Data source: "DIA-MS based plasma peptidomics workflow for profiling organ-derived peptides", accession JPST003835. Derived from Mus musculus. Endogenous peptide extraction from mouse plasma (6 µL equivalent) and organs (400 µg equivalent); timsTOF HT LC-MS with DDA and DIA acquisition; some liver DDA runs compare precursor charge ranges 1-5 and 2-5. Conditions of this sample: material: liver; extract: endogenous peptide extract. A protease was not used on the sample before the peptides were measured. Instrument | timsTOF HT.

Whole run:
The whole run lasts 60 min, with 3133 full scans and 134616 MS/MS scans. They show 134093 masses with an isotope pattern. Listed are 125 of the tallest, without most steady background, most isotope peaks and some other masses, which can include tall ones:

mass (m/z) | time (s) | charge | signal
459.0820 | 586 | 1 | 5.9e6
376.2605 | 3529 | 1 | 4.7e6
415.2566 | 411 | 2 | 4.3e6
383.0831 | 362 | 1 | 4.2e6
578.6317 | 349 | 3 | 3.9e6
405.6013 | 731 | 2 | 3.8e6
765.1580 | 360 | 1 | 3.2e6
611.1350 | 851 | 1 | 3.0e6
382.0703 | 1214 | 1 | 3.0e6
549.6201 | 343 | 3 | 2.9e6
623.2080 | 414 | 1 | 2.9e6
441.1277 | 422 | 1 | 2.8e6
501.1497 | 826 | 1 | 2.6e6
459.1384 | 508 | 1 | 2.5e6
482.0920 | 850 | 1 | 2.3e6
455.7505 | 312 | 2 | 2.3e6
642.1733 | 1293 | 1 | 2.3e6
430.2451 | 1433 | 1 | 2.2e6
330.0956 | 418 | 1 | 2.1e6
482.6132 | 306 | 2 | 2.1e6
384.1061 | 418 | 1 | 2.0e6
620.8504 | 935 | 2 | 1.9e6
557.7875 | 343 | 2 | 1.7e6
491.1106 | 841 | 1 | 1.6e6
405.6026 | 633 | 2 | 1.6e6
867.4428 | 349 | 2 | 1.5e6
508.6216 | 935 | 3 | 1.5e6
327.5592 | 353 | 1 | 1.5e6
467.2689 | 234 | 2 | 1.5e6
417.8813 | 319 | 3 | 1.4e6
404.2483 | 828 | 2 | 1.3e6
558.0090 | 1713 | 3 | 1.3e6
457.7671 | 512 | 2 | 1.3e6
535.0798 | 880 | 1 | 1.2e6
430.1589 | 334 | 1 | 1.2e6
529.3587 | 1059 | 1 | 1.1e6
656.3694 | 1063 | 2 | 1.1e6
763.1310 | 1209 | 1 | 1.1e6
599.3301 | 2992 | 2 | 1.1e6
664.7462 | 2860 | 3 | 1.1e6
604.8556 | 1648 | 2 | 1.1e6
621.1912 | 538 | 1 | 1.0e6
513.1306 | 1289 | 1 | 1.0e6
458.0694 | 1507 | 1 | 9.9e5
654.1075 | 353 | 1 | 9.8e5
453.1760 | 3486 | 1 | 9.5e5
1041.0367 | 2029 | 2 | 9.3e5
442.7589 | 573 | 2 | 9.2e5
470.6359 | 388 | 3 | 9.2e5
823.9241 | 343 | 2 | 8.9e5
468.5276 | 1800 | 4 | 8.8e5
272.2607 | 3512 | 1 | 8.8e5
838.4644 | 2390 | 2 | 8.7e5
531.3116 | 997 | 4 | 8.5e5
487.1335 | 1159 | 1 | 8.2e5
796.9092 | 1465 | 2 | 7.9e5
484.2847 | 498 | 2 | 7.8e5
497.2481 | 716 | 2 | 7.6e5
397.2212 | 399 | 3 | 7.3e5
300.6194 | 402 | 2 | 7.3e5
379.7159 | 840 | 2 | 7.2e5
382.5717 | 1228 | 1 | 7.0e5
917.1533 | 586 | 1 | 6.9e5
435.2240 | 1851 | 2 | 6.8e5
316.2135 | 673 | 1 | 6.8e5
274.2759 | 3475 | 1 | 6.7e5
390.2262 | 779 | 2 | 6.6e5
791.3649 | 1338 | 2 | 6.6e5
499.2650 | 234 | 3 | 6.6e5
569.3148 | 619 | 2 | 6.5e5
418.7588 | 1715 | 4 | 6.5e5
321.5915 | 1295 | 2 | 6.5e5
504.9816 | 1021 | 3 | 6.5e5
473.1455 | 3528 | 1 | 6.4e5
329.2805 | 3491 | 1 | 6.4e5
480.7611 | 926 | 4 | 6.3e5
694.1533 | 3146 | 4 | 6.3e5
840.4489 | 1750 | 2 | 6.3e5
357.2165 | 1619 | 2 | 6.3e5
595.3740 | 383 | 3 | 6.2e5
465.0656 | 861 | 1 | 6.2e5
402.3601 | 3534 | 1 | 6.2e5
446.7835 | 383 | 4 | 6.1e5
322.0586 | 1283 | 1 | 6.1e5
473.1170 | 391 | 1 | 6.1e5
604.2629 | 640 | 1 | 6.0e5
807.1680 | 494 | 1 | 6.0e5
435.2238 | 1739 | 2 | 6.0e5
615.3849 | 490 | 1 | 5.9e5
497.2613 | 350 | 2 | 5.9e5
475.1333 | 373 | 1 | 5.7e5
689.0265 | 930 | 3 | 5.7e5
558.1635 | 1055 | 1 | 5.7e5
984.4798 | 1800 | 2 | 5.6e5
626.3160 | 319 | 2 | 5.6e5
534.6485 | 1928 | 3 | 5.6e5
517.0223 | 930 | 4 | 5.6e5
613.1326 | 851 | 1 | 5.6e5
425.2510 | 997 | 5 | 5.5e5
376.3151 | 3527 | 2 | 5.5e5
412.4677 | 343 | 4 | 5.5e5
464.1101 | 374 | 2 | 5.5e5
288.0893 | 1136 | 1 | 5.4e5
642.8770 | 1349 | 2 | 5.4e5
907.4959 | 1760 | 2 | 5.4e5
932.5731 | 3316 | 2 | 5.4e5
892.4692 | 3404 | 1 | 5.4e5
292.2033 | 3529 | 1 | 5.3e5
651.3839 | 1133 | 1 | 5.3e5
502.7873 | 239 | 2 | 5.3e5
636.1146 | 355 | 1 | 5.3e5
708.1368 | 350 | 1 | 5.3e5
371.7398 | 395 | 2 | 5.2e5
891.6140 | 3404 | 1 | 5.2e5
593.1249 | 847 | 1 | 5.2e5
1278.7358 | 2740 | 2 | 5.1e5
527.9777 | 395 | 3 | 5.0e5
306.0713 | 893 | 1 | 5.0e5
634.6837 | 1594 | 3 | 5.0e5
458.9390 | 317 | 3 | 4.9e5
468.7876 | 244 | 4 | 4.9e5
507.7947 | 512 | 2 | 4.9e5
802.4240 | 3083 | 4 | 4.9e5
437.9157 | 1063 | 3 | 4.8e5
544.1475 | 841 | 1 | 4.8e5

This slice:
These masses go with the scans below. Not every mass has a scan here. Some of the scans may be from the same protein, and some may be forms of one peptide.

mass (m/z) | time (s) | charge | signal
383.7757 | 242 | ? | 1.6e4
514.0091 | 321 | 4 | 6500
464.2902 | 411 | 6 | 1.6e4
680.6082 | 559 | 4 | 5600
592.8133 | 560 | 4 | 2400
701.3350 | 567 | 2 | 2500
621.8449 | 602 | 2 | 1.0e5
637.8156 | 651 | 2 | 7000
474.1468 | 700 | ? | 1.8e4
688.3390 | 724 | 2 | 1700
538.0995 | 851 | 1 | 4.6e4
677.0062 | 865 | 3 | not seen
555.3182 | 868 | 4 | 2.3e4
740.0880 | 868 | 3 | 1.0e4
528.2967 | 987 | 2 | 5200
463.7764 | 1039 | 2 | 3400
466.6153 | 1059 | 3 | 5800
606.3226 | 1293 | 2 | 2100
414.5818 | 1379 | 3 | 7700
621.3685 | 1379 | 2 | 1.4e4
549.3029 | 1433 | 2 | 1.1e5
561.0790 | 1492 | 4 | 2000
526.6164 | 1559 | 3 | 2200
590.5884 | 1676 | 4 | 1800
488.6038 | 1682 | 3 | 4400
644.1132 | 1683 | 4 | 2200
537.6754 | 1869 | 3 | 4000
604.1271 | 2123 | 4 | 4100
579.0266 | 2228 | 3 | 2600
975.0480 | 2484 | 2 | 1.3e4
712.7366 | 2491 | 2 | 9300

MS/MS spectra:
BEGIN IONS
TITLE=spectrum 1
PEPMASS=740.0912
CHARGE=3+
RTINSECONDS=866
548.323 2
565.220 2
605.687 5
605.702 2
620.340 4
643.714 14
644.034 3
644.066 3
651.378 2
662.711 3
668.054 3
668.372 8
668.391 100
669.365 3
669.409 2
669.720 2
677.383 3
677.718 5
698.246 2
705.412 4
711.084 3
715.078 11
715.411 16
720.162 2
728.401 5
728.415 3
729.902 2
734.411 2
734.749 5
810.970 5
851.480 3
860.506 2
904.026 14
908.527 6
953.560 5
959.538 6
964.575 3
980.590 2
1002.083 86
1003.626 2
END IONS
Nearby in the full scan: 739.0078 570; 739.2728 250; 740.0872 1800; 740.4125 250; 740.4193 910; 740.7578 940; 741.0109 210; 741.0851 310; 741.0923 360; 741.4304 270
Labelled peaks:
  810.970 y14^2
  860.506 y15^2 +V
  904.026 y16^2 +S
  953.560 y17^2 +V
  1002.083 y18^2 +P
  668.391 y18^3
  620.340 b11^2
  734.411 prec-NH3^3
  734.749 prec-NH3^3 13C
Suggested sequence: SQPVSVKERIDNKRHAALLG
Posterior probability: 90%

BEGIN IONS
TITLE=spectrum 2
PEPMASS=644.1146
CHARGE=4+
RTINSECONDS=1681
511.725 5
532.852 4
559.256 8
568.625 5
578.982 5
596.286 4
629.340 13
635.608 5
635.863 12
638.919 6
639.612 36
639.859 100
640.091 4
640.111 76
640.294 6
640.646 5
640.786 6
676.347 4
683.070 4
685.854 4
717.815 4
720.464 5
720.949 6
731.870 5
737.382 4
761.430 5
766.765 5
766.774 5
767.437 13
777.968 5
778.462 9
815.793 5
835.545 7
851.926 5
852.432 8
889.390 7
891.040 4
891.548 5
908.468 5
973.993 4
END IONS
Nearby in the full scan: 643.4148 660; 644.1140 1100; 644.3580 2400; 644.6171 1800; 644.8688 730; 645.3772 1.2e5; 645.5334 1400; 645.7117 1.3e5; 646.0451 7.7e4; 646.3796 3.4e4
Labelled peaks:
  835.545 y7
  532.852 y9^2 +TK
  638.919 y11^2 +VI
  720.464 y12^2 +Y
  777.968 y13^2 +D
  891.040 y15^2 +LI
  683.070 y17^3 +HE
  766.774 y20^3 +GGH
  815.793 y21^3 +F
  889.390 b8-NH3
  559.256 b10-NH3^2
  640.294 b11-H2O^2
  640.786 b11-NH3^2
  639.612 prec-H2O^4
  639.859 prec-NH3^4
  640.111 prec-NH3^4 13C
  891.548 y15^2 13C
Suggested sequence: QFGGHHELIDYVITKGKVIYKK
Posterior probability: 90%

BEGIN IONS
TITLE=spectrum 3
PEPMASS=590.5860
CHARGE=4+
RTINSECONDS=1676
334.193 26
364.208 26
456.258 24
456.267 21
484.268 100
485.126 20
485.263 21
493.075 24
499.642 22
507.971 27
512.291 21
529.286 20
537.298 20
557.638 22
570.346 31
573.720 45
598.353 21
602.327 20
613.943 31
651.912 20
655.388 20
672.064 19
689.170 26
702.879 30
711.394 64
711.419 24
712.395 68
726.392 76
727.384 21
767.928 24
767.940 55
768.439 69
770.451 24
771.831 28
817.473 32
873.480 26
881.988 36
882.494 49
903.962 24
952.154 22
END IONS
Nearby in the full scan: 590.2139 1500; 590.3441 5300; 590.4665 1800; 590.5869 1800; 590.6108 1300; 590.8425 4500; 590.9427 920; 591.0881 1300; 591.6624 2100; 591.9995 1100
Labelled peaks:
  711.394 y12^2
  767.928 y13^2 +L
  512.291 y13^3
  817.473 y14^2 +V
  881.988 y15^2 +E
  484.268 b5
  726.392 b7 +IE
  702.879 y12-NH3^2
  873.480 y15-NH3^2
  456.267 a5
  882.494 y15^2 13C
Suggested sequence: RVGGNIEVLGFNARQRKAFLN
Posterior probability: 90%

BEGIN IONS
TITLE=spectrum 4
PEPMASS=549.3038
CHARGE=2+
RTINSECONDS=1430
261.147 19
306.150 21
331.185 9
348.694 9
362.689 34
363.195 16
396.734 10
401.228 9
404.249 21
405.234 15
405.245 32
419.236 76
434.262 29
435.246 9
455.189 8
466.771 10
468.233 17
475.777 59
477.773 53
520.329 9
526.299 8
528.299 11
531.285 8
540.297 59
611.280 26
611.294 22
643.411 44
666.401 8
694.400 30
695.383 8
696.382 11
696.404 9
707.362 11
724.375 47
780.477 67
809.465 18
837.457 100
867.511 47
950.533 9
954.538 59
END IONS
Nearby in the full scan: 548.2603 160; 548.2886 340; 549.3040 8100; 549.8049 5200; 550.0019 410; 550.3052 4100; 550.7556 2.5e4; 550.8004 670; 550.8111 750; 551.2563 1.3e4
Labelled peaks:
  261.147 y2 +LE
  643.411 y5 +RLL
  780.477 y6 +H
  867.511 y7 +S
  434.262 y7^2
  954.538 y8 +S
  477.773 y8^2
  455.189 b4
  611.294 b5 +R
  306.150 b5^2
  724.375 b6 +L
  362.689 b6^2
  837.457 b7 +L
  419.236 b7^2
  950.533 b8 +L
  475.777 b8^2
  466.771 b8-H2O^2
  696.382 a6
  809.465 a7
  540.297 prec-H2O^2
  468.233 int. SSHR
Suggested sequence: [+42.0106]-TSSHRLLLE
Posterior probability: 99%

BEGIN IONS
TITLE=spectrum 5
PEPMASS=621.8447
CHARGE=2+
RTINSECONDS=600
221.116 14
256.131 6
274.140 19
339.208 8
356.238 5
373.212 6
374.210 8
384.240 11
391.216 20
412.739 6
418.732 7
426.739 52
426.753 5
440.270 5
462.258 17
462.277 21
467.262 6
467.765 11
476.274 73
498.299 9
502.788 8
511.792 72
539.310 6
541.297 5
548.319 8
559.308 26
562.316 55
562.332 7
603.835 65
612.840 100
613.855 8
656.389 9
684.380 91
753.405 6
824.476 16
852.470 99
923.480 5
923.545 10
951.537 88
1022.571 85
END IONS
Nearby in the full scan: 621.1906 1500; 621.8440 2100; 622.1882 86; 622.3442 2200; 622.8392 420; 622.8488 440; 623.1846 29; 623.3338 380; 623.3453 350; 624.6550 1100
Labelled peaks:
  221.116 y2 +TT
  391.216 y4 +VA
  462.258 y5 +A
  559.308 y6 +P
  384.240 b3 +VQR
  684.380 b6 +TQA
  852.470 b8 +PA
  426.739 b8^2
  951.537 b9 +V
  476.274 b9^2
  1022.571 b10 +A
  511.792 b10^2
  562.316 b11^2 +T
  274.140 y3-H2O
  373.212 y4-H2O
  541.297 y6-H2O
  467.262 b9-H2O^2
  467.765 b9-NH3^2
  502.788 b10-H2O^2
  356.238 a3
  656.389 a6
  824.476 a8
  923.545 a9
  612.840 prec-H2O^2
Suggested sequence: VQRTQAPAVATT
Posterior probability: 99%

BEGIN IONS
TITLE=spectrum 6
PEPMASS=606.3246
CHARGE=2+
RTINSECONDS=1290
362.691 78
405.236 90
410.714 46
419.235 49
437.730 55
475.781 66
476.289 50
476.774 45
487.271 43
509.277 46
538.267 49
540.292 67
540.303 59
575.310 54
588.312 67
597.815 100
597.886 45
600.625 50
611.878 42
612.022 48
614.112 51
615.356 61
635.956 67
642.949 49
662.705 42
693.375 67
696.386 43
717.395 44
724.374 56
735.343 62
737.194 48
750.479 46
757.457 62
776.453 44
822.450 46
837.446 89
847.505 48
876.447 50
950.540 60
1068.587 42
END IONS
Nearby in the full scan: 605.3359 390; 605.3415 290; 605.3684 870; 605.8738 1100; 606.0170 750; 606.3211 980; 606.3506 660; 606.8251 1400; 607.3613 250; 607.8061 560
Compared with scan 4, this peptide measures about 114.04 Da heavier. Shared peaks include scan 4's b6, b6^2, b7, b7^2, b8 and b8^2. Shifted by that mass: scan 4's y5 to 757.457 (y6 here), y8 to 1068.587 (y9 here).
Labelled peaks:
  757.457 y6
  1068.587 y9 +SSH
  724.374 b6
  362.691 b6^2
  837.446 b7 +L
  419.235 b7^2
  950.540 b8 +L
  475.781 b8^2
  540.292 b9^2 +E
  410.714 b7-NH3^2
  597.815 prec-NH3^2
Suggested sequence: [+42.0106]-TSSHRLLLEN
Posterior probability: 99%

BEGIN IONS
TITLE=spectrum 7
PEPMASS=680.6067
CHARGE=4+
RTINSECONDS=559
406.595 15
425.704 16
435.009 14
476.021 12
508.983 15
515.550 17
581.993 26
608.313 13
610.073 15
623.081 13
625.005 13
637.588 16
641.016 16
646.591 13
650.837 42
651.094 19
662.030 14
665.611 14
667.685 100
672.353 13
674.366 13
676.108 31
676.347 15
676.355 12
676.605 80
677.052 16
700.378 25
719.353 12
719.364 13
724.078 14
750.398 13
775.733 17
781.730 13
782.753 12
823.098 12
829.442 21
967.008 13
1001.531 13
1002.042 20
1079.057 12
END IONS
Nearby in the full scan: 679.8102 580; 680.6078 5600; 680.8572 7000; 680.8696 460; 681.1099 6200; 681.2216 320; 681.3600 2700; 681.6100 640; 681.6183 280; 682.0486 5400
Labelled peaks:
  719.353 y7
  667.685 b16^3
  781.730 b20^3
  700.378 y13-H2O^2
  676.108 prec-H2O^4
  676.347 prec-NH3^4
  676.355 prec-H2O^4 13C
Suggested sequence: AYVDKYRYSRKKALEEPGSTEKT
Posterior probability: 60%

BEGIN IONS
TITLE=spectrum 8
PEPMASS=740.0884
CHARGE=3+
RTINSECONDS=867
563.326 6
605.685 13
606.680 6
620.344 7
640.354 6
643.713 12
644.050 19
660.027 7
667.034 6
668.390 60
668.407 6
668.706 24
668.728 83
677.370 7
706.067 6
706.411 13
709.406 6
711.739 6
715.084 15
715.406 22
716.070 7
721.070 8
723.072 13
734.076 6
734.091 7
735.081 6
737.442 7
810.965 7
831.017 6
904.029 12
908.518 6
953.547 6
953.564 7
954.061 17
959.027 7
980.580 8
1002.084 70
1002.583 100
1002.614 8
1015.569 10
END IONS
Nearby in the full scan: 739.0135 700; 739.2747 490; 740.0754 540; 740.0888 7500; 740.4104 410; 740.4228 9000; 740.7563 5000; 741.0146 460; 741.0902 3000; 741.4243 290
The same precursor as scan 1 and at about the same time. Recurring here: scan 1's b11^2, y14^2, y16^2, y17^2, y18^2 and y18^3.
Labelled peaks:
  737.442 y7
  810.965 y14^2
  904.029 y16^2 +SV
  953.547 y17^2 +V
  1002.084 y18^2 +P
  668.390 y18^3
  620.344 b11^2
  677.370 b12^2 +N
  959.027 b17^2
  1015.569 b18^2 +L
  734.076 prec-H2O^3
  668.728 y18^3 13C
  1002.583 y18^2 13C
Suggested sequence: SQPVSVKERIDNKRHAALLG
Posterior probability: 90%

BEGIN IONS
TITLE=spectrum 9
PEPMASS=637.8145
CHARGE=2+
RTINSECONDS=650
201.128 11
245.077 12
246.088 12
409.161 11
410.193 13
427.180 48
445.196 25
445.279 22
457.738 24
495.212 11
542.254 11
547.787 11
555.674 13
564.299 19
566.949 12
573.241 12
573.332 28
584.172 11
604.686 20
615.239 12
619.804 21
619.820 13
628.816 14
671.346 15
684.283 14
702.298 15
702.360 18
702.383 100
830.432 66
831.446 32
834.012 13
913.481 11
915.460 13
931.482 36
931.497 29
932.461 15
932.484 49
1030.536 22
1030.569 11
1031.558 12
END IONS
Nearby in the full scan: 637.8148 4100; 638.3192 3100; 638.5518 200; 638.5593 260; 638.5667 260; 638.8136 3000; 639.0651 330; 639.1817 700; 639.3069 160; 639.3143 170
Labelled peaks:
  445.279 y5
  573.332 y6 +Q
  702.383 y7 +E
  830.432 y8 +Q
  931.482 y9 +T
  1030.569 y10 +V
  245.077 b2 +ED
  445.196 b4 +VT
  573.241 b5 +Q
  702.298 b6 +E
  913.481 y9-H2O
  457.738 y9-NH3^2
  564.299 y11-H2O^2
  427.180 b4-H2O
  684.283 b6-H2O
  628.816 prec-H2O^2
Suggested sequence: EDVTQEQLGGAK
Posterior probability: 99%

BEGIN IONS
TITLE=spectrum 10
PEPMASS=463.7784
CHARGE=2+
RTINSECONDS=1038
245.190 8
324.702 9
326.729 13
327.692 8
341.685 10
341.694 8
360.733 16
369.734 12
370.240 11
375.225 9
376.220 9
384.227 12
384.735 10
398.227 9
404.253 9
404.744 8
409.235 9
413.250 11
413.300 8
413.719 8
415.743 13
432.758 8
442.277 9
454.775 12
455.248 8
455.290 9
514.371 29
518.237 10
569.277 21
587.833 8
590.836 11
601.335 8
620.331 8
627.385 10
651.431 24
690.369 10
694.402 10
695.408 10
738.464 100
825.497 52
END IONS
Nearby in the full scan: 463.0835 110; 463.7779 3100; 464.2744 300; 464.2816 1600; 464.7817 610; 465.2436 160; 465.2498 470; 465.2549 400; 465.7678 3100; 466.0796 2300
Labelled peaks:
  245.190 y2 +LL
  514.371 y4 +RL
  651.431 y5 +H
  738.464 y6 +S
  369.734 y6^2
  825.497 y7 +S
  413.250 y7^2
  569.277 b5
  341.685 b6^2 +L
  398.227 b7^2 +L
  360.733 y6-H2O^2
  404.253 y7-H2O^2
  404.744 y7-NH3^2
  454.775 prec-H2O^2
Suggested sequence: TSSHRLLL
Posterior probability: 99%

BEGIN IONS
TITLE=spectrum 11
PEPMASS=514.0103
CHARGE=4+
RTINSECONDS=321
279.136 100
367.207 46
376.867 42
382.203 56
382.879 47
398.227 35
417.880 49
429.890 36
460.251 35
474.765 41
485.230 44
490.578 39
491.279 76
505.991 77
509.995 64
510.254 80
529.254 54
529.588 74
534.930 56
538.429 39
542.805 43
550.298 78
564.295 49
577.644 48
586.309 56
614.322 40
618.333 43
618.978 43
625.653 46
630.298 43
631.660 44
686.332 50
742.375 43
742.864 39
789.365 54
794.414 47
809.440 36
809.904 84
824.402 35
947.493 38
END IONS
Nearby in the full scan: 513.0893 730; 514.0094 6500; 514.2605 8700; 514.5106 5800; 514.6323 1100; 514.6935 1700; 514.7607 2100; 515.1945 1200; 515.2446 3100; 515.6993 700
Labelled peaks:
  279.136 y2 +PY
  564.295 b10^2
  742.375 b13^2 +QNN
Suggested sequence: YGKSQRRGGHQNNYKPY
Posterior probability: 60%

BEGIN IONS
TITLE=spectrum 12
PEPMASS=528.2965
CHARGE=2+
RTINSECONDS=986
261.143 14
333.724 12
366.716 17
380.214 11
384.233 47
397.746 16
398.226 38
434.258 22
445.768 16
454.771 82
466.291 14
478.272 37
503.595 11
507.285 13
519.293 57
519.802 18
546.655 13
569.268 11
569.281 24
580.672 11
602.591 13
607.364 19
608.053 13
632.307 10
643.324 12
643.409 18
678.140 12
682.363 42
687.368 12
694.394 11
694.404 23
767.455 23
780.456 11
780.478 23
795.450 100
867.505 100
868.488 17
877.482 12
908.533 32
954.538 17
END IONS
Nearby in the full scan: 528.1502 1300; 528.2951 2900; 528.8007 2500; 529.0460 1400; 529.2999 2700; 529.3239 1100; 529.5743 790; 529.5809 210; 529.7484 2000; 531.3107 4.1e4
Compared with scan 4, this peptide measures about 42.01 Da lighter. The peaks in common include scan 4's y2, y5, y6, y7, y7^2 and y8. Moved by the same mass, divided by the ion's charge: scan 4's b5 to 569.281, b6 to 682.363, b7 to 795.450, b7^2 to 398.226, b8 to 908.533.
Labelled peaks:
  261.143 y2 +LE
  643.409 y5 +RLL
  780.478 y6 +H
  867.505 y7 +S
  434.258 y7^2
  954.538 y8 +S
  569.281 b5
  682.363 b6 +L
  795.450 b7 +L
  398.226 b7^2
  908.533 b8 +L
  454.771 b8^2
  445.768 b8-H2O^2
  767.455 a7
  519.293 prec-H2O^2
Suggested sequence: TSSHRLLLE
Posterior probability: 99%

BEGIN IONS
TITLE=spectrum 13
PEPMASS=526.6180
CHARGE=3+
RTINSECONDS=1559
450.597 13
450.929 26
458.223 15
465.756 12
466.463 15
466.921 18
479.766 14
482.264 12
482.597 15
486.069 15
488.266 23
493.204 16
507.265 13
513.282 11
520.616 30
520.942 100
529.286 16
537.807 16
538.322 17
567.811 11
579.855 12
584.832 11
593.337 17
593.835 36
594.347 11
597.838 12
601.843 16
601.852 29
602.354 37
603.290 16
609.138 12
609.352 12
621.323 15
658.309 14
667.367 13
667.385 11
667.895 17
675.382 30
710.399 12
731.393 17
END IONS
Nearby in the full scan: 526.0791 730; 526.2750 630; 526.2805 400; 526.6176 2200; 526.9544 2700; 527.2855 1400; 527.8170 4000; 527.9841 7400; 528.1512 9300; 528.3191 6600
Labelled peaks:
  488.266 y7^2
  537.807 y8^2 +V
  601.852 y9^2 +K
  675.382 y10^2 +F
  529.286 y8-NH3^2
  593.337 y9-NH3^2
  731.393 y11-NH3^2
  567.811 b9-NH3^2
  520.616 prec-H2O^3
  520.942 prec-NH3^3
  602.354 y9^2 13C
Suggested sequence: [+42.0106]-GEFKVHRVRFFN
Posterior probability: 90%

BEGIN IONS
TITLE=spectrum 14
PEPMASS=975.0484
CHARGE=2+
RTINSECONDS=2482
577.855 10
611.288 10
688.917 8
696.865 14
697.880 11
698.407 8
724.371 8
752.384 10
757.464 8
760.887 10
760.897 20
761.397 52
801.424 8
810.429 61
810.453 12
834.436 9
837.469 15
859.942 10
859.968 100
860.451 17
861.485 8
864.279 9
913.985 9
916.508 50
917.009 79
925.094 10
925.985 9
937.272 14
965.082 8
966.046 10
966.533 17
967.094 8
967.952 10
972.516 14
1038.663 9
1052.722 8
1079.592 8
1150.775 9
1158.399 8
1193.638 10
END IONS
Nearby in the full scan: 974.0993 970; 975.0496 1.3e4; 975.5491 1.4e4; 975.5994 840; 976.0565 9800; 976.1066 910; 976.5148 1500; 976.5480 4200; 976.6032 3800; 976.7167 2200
Against scan 4, the neutral mass is about 851.49 Da heavier. Shared peaks include scan 4's b5, b6 and b7.
Labelled peaks:
  611.288 b5
  724.371 b6 +L
  837.469 b7 +L
  1079.592 b9 +LE
  1193.638 b10 +N
  696.865 b12^2 +AQ
  760.897 b13^2 +Q
  810.429 b14^2 +V
  859.968 b15^2 +V
  916.508 b16^2 +L
  752.384 b13-NH3^2
  801.424 b14-H2O^2
  966.046 prec-H2O^2
  966.533 prec-NH3^2
  917.009 b16^2 13C
Suggested sequence: [+42.0106]-TSSHRLLLENAQQVVLV
Posterior probability: 99%

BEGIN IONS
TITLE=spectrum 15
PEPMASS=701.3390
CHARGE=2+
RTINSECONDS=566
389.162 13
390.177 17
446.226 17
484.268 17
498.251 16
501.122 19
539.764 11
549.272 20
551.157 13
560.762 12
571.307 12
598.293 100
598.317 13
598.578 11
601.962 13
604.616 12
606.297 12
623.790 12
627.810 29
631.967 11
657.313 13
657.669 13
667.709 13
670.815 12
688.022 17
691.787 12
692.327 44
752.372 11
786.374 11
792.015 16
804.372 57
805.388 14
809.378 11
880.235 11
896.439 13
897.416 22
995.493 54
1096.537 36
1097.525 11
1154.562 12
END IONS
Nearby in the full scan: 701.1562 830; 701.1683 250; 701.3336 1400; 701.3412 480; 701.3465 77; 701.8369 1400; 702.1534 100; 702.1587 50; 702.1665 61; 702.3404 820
Labelled peaks:
  804.372 y9
  598.293 b5
  752.372 b7 +PG
  809.378 b8 +G
  896.439 b9 +S
  995.493 b10 +V
  498.251 b10^2
  1096.537 b11 +T
  627.810 b13^2 +GT
  389.162 y4-H2O
  786.374 y9-H2O
  539.764 b11-H2O^2
  692.327 prec-H2O^2
Suggested sequence: NRTPEPGGSVTGTE
Posterior probability: 99%

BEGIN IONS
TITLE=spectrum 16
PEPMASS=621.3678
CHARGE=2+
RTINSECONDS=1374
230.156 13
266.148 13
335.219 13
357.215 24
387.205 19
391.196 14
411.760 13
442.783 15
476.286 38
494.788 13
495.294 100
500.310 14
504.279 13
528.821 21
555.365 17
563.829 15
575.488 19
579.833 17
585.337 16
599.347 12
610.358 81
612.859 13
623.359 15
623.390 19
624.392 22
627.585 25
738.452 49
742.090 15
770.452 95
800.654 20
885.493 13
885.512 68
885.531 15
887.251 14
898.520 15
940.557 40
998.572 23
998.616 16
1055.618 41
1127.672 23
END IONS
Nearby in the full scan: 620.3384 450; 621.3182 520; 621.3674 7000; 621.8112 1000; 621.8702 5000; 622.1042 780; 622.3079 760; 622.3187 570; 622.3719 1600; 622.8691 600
Labelled peaks:
  610.358 y6
  738.452 y7 +K
  885.512 y8 +F
  998.616 y9 +L
  1055.618 y10 +G
  357.215 b4
  504.279 b5 +F
  998.572 b10
  563.829 b11^2 +K
  495.294 y5-H2O
  476.286 a5
  612.859 prec-NH3^2
  266.148 int. PPA
Suggested sequence: SVGLFKPPATKP
Posterior probability: 99%

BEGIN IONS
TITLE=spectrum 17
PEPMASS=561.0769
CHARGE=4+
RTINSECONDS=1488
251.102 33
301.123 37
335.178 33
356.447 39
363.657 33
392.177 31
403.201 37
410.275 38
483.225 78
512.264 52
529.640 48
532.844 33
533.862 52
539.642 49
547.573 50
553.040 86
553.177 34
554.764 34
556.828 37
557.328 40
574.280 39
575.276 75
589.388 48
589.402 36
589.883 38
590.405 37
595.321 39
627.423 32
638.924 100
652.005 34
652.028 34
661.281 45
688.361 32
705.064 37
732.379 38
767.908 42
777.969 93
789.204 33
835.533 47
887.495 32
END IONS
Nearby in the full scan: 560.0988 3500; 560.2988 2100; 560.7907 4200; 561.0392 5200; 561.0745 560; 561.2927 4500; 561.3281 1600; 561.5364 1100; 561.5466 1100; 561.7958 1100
Against scan 2, this peptide measures about 332.15 Da lighter. Shared peaks include that scan's y7, y9^2, y11^2 and y13^2.
Labelled peaks:
  835.533 y7
  532.844 y9^2 +TK
  589.388 y10^2 +I
  638.924 y11^2 +V
  777.969 y13^2 +DY
  574.280 b5
  483.225 b8^2 +IDY
  732.379 b13^2
  335.178 b6-H2O^2
  556.828 prec-NH3^4
Suggested sequence: GHHELIDYVITKGKVIYKK
Posterior probability: 90%

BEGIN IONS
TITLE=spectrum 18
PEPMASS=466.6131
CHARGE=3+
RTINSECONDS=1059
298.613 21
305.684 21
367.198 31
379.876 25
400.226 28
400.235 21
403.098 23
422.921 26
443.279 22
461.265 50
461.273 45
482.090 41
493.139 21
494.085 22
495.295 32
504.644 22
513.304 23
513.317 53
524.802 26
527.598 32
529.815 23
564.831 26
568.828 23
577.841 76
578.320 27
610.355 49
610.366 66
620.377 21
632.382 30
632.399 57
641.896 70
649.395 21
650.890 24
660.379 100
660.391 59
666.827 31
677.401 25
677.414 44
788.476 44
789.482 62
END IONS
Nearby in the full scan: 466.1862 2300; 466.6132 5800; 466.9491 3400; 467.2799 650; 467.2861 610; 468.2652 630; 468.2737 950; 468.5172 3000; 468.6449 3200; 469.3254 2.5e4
Relative to scan 16, the neutral mass is about 156.10 Da heavier. The peaks in common include that scan's y6. Moved by the same mass: scan 16's b4 to 513.317 (b5 here), b5 to 660.379 (b6 here).
Labelled peaks:
  513.304 y5
  610.355 y6 +P
  305.684 y6^2
  400.226 b4
  513.317 b5 +L
  660.379 b6 +F
  788.476 b7 +K
  577.841 b11^2
  641.896 b12^2 +K
  495.295 b5-H2O
  568.828 b11-H2O^2
  367.198 int. PPAT
Suggested sequence: RSVGLFKPPATKP
Posterior probability: 99%

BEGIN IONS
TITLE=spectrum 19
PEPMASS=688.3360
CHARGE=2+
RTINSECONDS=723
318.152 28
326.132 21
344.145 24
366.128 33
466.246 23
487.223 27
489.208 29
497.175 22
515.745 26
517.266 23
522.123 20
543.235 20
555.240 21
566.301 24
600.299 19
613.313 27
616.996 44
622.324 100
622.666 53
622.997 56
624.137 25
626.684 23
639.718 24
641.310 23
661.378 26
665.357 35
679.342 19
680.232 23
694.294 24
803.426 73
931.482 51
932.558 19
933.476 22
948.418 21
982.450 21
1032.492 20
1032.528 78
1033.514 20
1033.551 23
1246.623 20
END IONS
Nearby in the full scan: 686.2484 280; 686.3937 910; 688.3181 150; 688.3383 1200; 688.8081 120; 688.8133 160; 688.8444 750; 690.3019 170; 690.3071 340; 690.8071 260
Relative to scan 9, the neutral mass is about 101.04 Da heavier. Moved by the same mass: that scan's y7 to 803.426 (y8 here), y8 to 931.482 (y9 here), y9 to 1032.528 (y10 here).
Labelled peaks:
  803.426 y8
  931.482 y9 +Q
  466.246 y9^2
  1032.528 y10 +T
  566.301 y11^2 +V
  1246.623 y12 +D
  344.145 b3 +EDV
  326.132 b3-H2O
  555.240 b5-H2O
  982.450 b9-H2O
Suggested sequence: EDVTQEQLGGAKT
Posterior probability: 90%

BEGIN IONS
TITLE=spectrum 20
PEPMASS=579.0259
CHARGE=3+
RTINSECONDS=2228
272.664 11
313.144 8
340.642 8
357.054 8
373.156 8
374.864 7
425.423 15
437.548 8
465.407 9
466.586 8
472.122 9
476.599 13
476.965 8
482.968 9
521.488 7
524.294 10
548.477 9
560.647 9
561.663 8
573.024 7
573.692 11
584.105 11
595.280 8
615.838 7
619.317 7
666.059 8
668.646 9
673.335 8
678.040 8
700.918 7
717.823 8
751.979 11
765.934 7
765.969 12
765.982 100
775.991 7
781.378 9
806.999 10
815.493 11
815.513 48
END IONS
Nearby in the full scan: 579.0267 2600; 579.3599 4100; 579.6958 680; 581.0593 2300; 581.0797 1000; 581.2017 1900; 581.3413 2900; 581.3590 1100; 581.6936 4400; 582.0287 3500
Labelled peaks: -
Suggested sequence: unidentified

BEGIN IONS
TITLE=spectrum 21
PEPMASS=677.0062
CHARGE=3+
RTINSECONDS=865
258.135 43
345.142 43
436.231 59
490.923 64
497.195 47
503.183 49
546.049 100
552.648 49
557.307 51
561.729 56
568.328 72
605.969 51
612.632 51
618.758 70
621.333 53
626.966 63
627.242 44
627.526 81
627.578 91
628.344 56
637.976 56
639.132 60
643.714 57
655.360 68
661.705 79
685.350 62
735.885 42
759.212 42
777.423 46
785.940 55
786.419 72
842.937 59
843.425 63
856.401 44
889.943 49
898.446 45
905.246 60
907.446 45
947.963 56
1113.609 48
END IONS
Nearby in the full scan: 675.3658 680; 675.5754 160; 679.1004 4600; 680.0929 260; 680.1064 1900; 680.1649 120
Labelled peaks:
  436.231 y9^2
  621.333 y12^2 +EQL
  685.350 y13^2 +Q
  735.885 y14^2 +T
  842.937 y16^2 +DV
  907.446 y17^2 +E
  345.142 b3 +TNE
  898.446 y17-H2O^2
Suggested sequence: TNEDVTQEQLGGAKTHTTV
Posterior probability: 90%

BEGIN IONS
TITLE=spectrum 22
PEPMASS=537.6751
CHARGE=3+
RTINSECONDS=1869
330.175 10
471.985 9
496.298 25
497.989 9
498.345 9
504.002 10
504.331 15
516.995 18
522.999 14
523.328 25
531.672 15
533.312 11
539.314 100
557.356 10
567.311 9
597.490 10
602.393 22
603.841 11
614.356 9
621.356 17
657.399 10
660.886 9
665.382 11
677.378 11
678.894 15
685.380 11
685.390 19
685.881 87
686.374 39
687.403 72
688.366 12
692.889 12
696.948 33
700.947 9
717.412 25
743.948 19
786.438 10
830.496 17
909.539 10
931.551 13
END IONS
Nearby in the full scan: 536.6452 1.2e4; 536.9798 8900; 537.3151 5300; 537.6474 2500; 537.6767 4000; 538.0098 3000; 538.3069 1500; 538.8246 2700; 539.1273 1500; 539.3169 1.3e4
Labelled peaks:
  717.412 y6
  830.496 y7 +I
  504.331 b9^2
  696.948 b12^2 +RTQ
  531.672 prec-H2O^3
Suggested sequence: KGRKPTLILRTQLS
Posterior probability: 65%

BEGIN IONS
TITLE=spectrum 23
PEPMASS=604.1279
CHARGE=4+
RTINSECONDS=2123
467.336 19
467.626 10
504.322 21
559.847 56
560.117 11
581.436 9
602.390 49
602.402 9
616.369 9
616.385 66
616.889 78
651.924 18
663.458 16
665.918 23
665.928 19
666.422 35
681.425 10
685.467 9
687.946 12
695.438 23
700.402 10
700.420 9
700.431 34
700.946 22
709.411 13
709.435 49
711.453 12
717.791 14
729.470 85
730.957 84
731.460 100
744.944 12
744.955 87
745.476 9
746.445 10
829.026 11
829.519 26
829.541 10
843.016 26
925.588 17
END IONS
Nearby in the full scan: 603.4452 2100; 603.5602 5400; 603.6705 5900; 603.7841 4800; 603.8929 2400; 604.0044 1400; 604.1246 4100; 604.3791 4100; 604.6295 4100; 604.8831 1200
Labelled peaks:
  504.322 y4
  729.470 y6 +PK
  925.588 y8 +PV
  559.847 b11^2
  616.385 b12^2 +I
  665.918 b13^2 +V
  709.435 b14^2 +S
  744.955 b15^2 +A
  843.016 b17^2 +PV
  717.791 b21^3
  700.431 b14-H2O^2
  467.336 int. PKKL
  663.458 int. PVPKKL
  616.889 b12^2 13C
  666.422 b13^2 13C
Suggested sequence: VRLIPAPRGTGIVSAPVPKKLLM
Posterior probability: 90%

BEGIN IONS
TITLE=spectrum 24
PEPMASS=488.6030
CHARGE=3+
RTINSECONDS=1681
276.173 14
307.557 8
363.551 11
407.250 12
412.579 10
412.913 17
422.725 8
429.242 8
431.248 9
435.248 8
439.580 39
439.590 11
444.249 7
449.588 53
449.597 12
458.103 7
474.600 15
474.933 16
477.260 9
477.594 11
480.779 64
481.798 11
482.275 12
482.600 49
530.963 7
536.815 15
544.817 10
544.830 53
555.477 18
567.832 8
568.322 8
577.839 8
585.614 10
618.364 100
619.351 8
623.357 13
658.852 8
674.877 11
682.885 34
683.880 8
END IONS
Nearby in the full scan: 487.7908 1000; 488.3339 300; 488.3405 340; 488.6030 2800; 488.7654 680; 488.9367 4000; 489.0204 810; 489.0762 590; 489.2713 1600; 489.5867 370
Against scan 13, this peptide measures about 114.05 Da lighter. Moved by the same mass, divided by the ion's charge: scan 13's y7^2 to 431.248 (y6^2 here), y8^2 to 480.779 (y7^2 here), y9^2 to 544.830 (y8^2 here), y10^2 to 618.364 (y9^2 here).
Labelled peaks:
  568.322 y4
  431.248 y6^2 +HR
  480.779 y7^2 +V
  544.830 y8^2 +K
  618.364 y9^2 +F
  412.579 y9^3
  682.885 y10^2 +E
  482.600 prec-H2O^3
  276.173 int. FK
Suggested sequence: [+42.0106]-GEFKVHRVRFF
Posterior probability: 99%

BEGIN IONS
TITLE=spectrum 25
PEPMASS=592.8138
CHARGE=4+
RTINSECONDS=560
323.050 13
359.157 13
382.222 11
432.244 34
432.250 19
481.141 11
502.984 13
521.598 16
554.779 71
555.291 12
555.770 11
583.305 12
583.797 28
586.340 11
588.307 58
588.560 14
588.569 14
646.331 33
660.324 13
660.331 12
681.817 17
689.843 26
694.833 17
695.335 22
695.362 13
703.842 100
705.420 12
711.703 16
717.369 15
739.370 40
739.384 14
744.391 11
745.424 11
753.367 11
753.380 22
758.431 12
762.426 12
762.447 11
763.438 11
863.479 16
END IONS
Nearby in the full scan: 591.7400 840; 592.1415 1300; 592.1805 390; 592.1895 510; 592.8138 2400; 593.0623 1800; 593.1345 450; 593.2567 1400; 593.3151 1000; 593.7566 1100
Labelled peaks:
  705.420 y6
  762.426 y7 +G
  863.479 y8 +T
  432.244 y8^2
  695.362 y14^2
  554.779 b9^2
  660.324 b12^2 +PGG
  703.842 b13^2 +S
  753.380 b14^2 +V
  717.369 b20^3
  694.833 b13-H2O^2
  695.335 b13-NH3^2
  588.307 prec-H2O^4
  588.560 prec-NH3^4
Suggested sequence: RQEPNRTPEPGGSVTGTEKKLS
Posterior probability: 90%

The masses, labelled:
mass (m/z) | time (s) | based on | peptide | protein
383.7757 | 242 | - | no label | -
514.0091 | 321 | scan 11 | YGKSQRRGGHQNNYKPY (uncertain) | Hnrnpab, if the peptide is right
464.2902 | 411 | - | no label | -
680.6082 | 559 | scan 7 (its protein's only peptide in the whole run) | AYVDKYRYSRKKALEEPGSTEKT (uncertain) | Scaf11, if the peptide is right (rests on one peptide)
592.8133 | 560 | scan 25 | RQEPNRTPEPGGSVTGTEKKLS | Fam210b
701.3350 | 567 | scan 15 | NRTPEPGGSVTGTE | Fam210b
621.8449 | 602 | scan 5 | VQRTQAPAVATT | Rps2
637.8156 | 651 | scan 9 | EDVTQEQLGGAK | Pccb
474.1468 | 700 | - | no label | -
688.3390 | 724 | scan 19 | EDVTQEQLGGAKT | Pccb
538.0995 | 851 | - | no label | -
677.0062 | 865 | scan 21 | TNEDVTQEQLGGAKTHTTV | Pccb
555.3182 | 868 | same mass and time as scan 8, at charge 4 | SQPVSVKERIDNKRHAALLG | Pccb
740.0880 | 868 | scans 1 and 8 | SQPVSVKERIDNKRHAALLG | Pccb
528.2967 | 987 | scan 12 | TSSHRLLLE | Amdhd1
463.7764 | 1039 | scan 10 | TSSHRLLL | Amdhd1
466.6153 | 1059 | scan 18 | RSVGLFKPPATKP | Fam210b
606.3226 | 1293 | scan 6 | [+42.0106]-TSSHRLLLEN | Amdhd1
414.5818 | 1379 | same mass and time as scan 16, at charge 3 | SVGLFKPPATKP | Fam210b
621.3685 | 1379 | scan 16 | SVGLFKPPATKP | Fam210b
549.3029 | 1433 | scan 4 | [+42.0106]-TSSHRLLLE | Amdhd1
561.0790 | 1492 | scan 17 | GHHELIDYVITKGKVIYKK | Amdhd1
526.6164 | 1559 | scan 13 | [+42.0106]-GEFKVHRVRFFN | Utp4
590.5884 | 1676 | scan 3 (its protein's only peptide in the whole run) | RVGGNIEVLGFNARQRKAFLN | Chd5 (or a close relative) (rests on one peptide)
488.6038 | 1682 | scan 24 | [+42.0106]-GEFKVHRVRFF | Utp4
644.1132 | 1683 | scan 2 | QFGGHHELIDYVITKGKVIYKK | Amdhd1
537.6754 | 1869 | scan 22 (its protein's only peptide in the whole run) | KGRKPTLILRTQLS (uncertain) | Fhod1, if the peptide is right (rests on one peptide)
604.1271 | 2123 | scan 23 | VRLIPAPRGTGIVSAPVPKKLLM | Rps2
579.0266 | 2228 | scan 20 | no label | -
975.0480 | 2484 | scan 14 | [+42.0106]-TSSHRLLLENAQQVVLV | Amdhd1
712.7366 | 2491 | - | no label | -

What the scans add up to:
- Scans 1, 8, 9, 19 and 21: 4 peptides of Propionyl-CoA carboxylase beta chain, mitochondrial (Pccb, Q99MN9). These scans cover residues 32-51 and 237-255 of its 541 residues.
- Scans 2, 4, 6, 10, 12, 14 and 17: 6 peptides of Probable imidazolonepropionase (Amdhd1, Q9DBA8). These scans cover residues 2-18 and 405-426 of its 426 residues.
- Scans 5 and 23: 2 peptides of Small ribosomal subunit protein uS5 (Rps2, P25444). These scans cover residues 193-215 and 282-293 of its 293 residues.
- Scans 13 and 24: 2 peptides of U3 small nucleolar RNA-associated protein 4 homolog (Utp4, Q8R2N2). These scans cover residues 2-13 of its 686 residues.
- Scans 15, 16, 18 and 25: 4 peptides of Protein FAM210B, mitochondrial (Fam210b, Q9D8B6). These scans cover residues 61-82 and 178-190 of its 190 residues.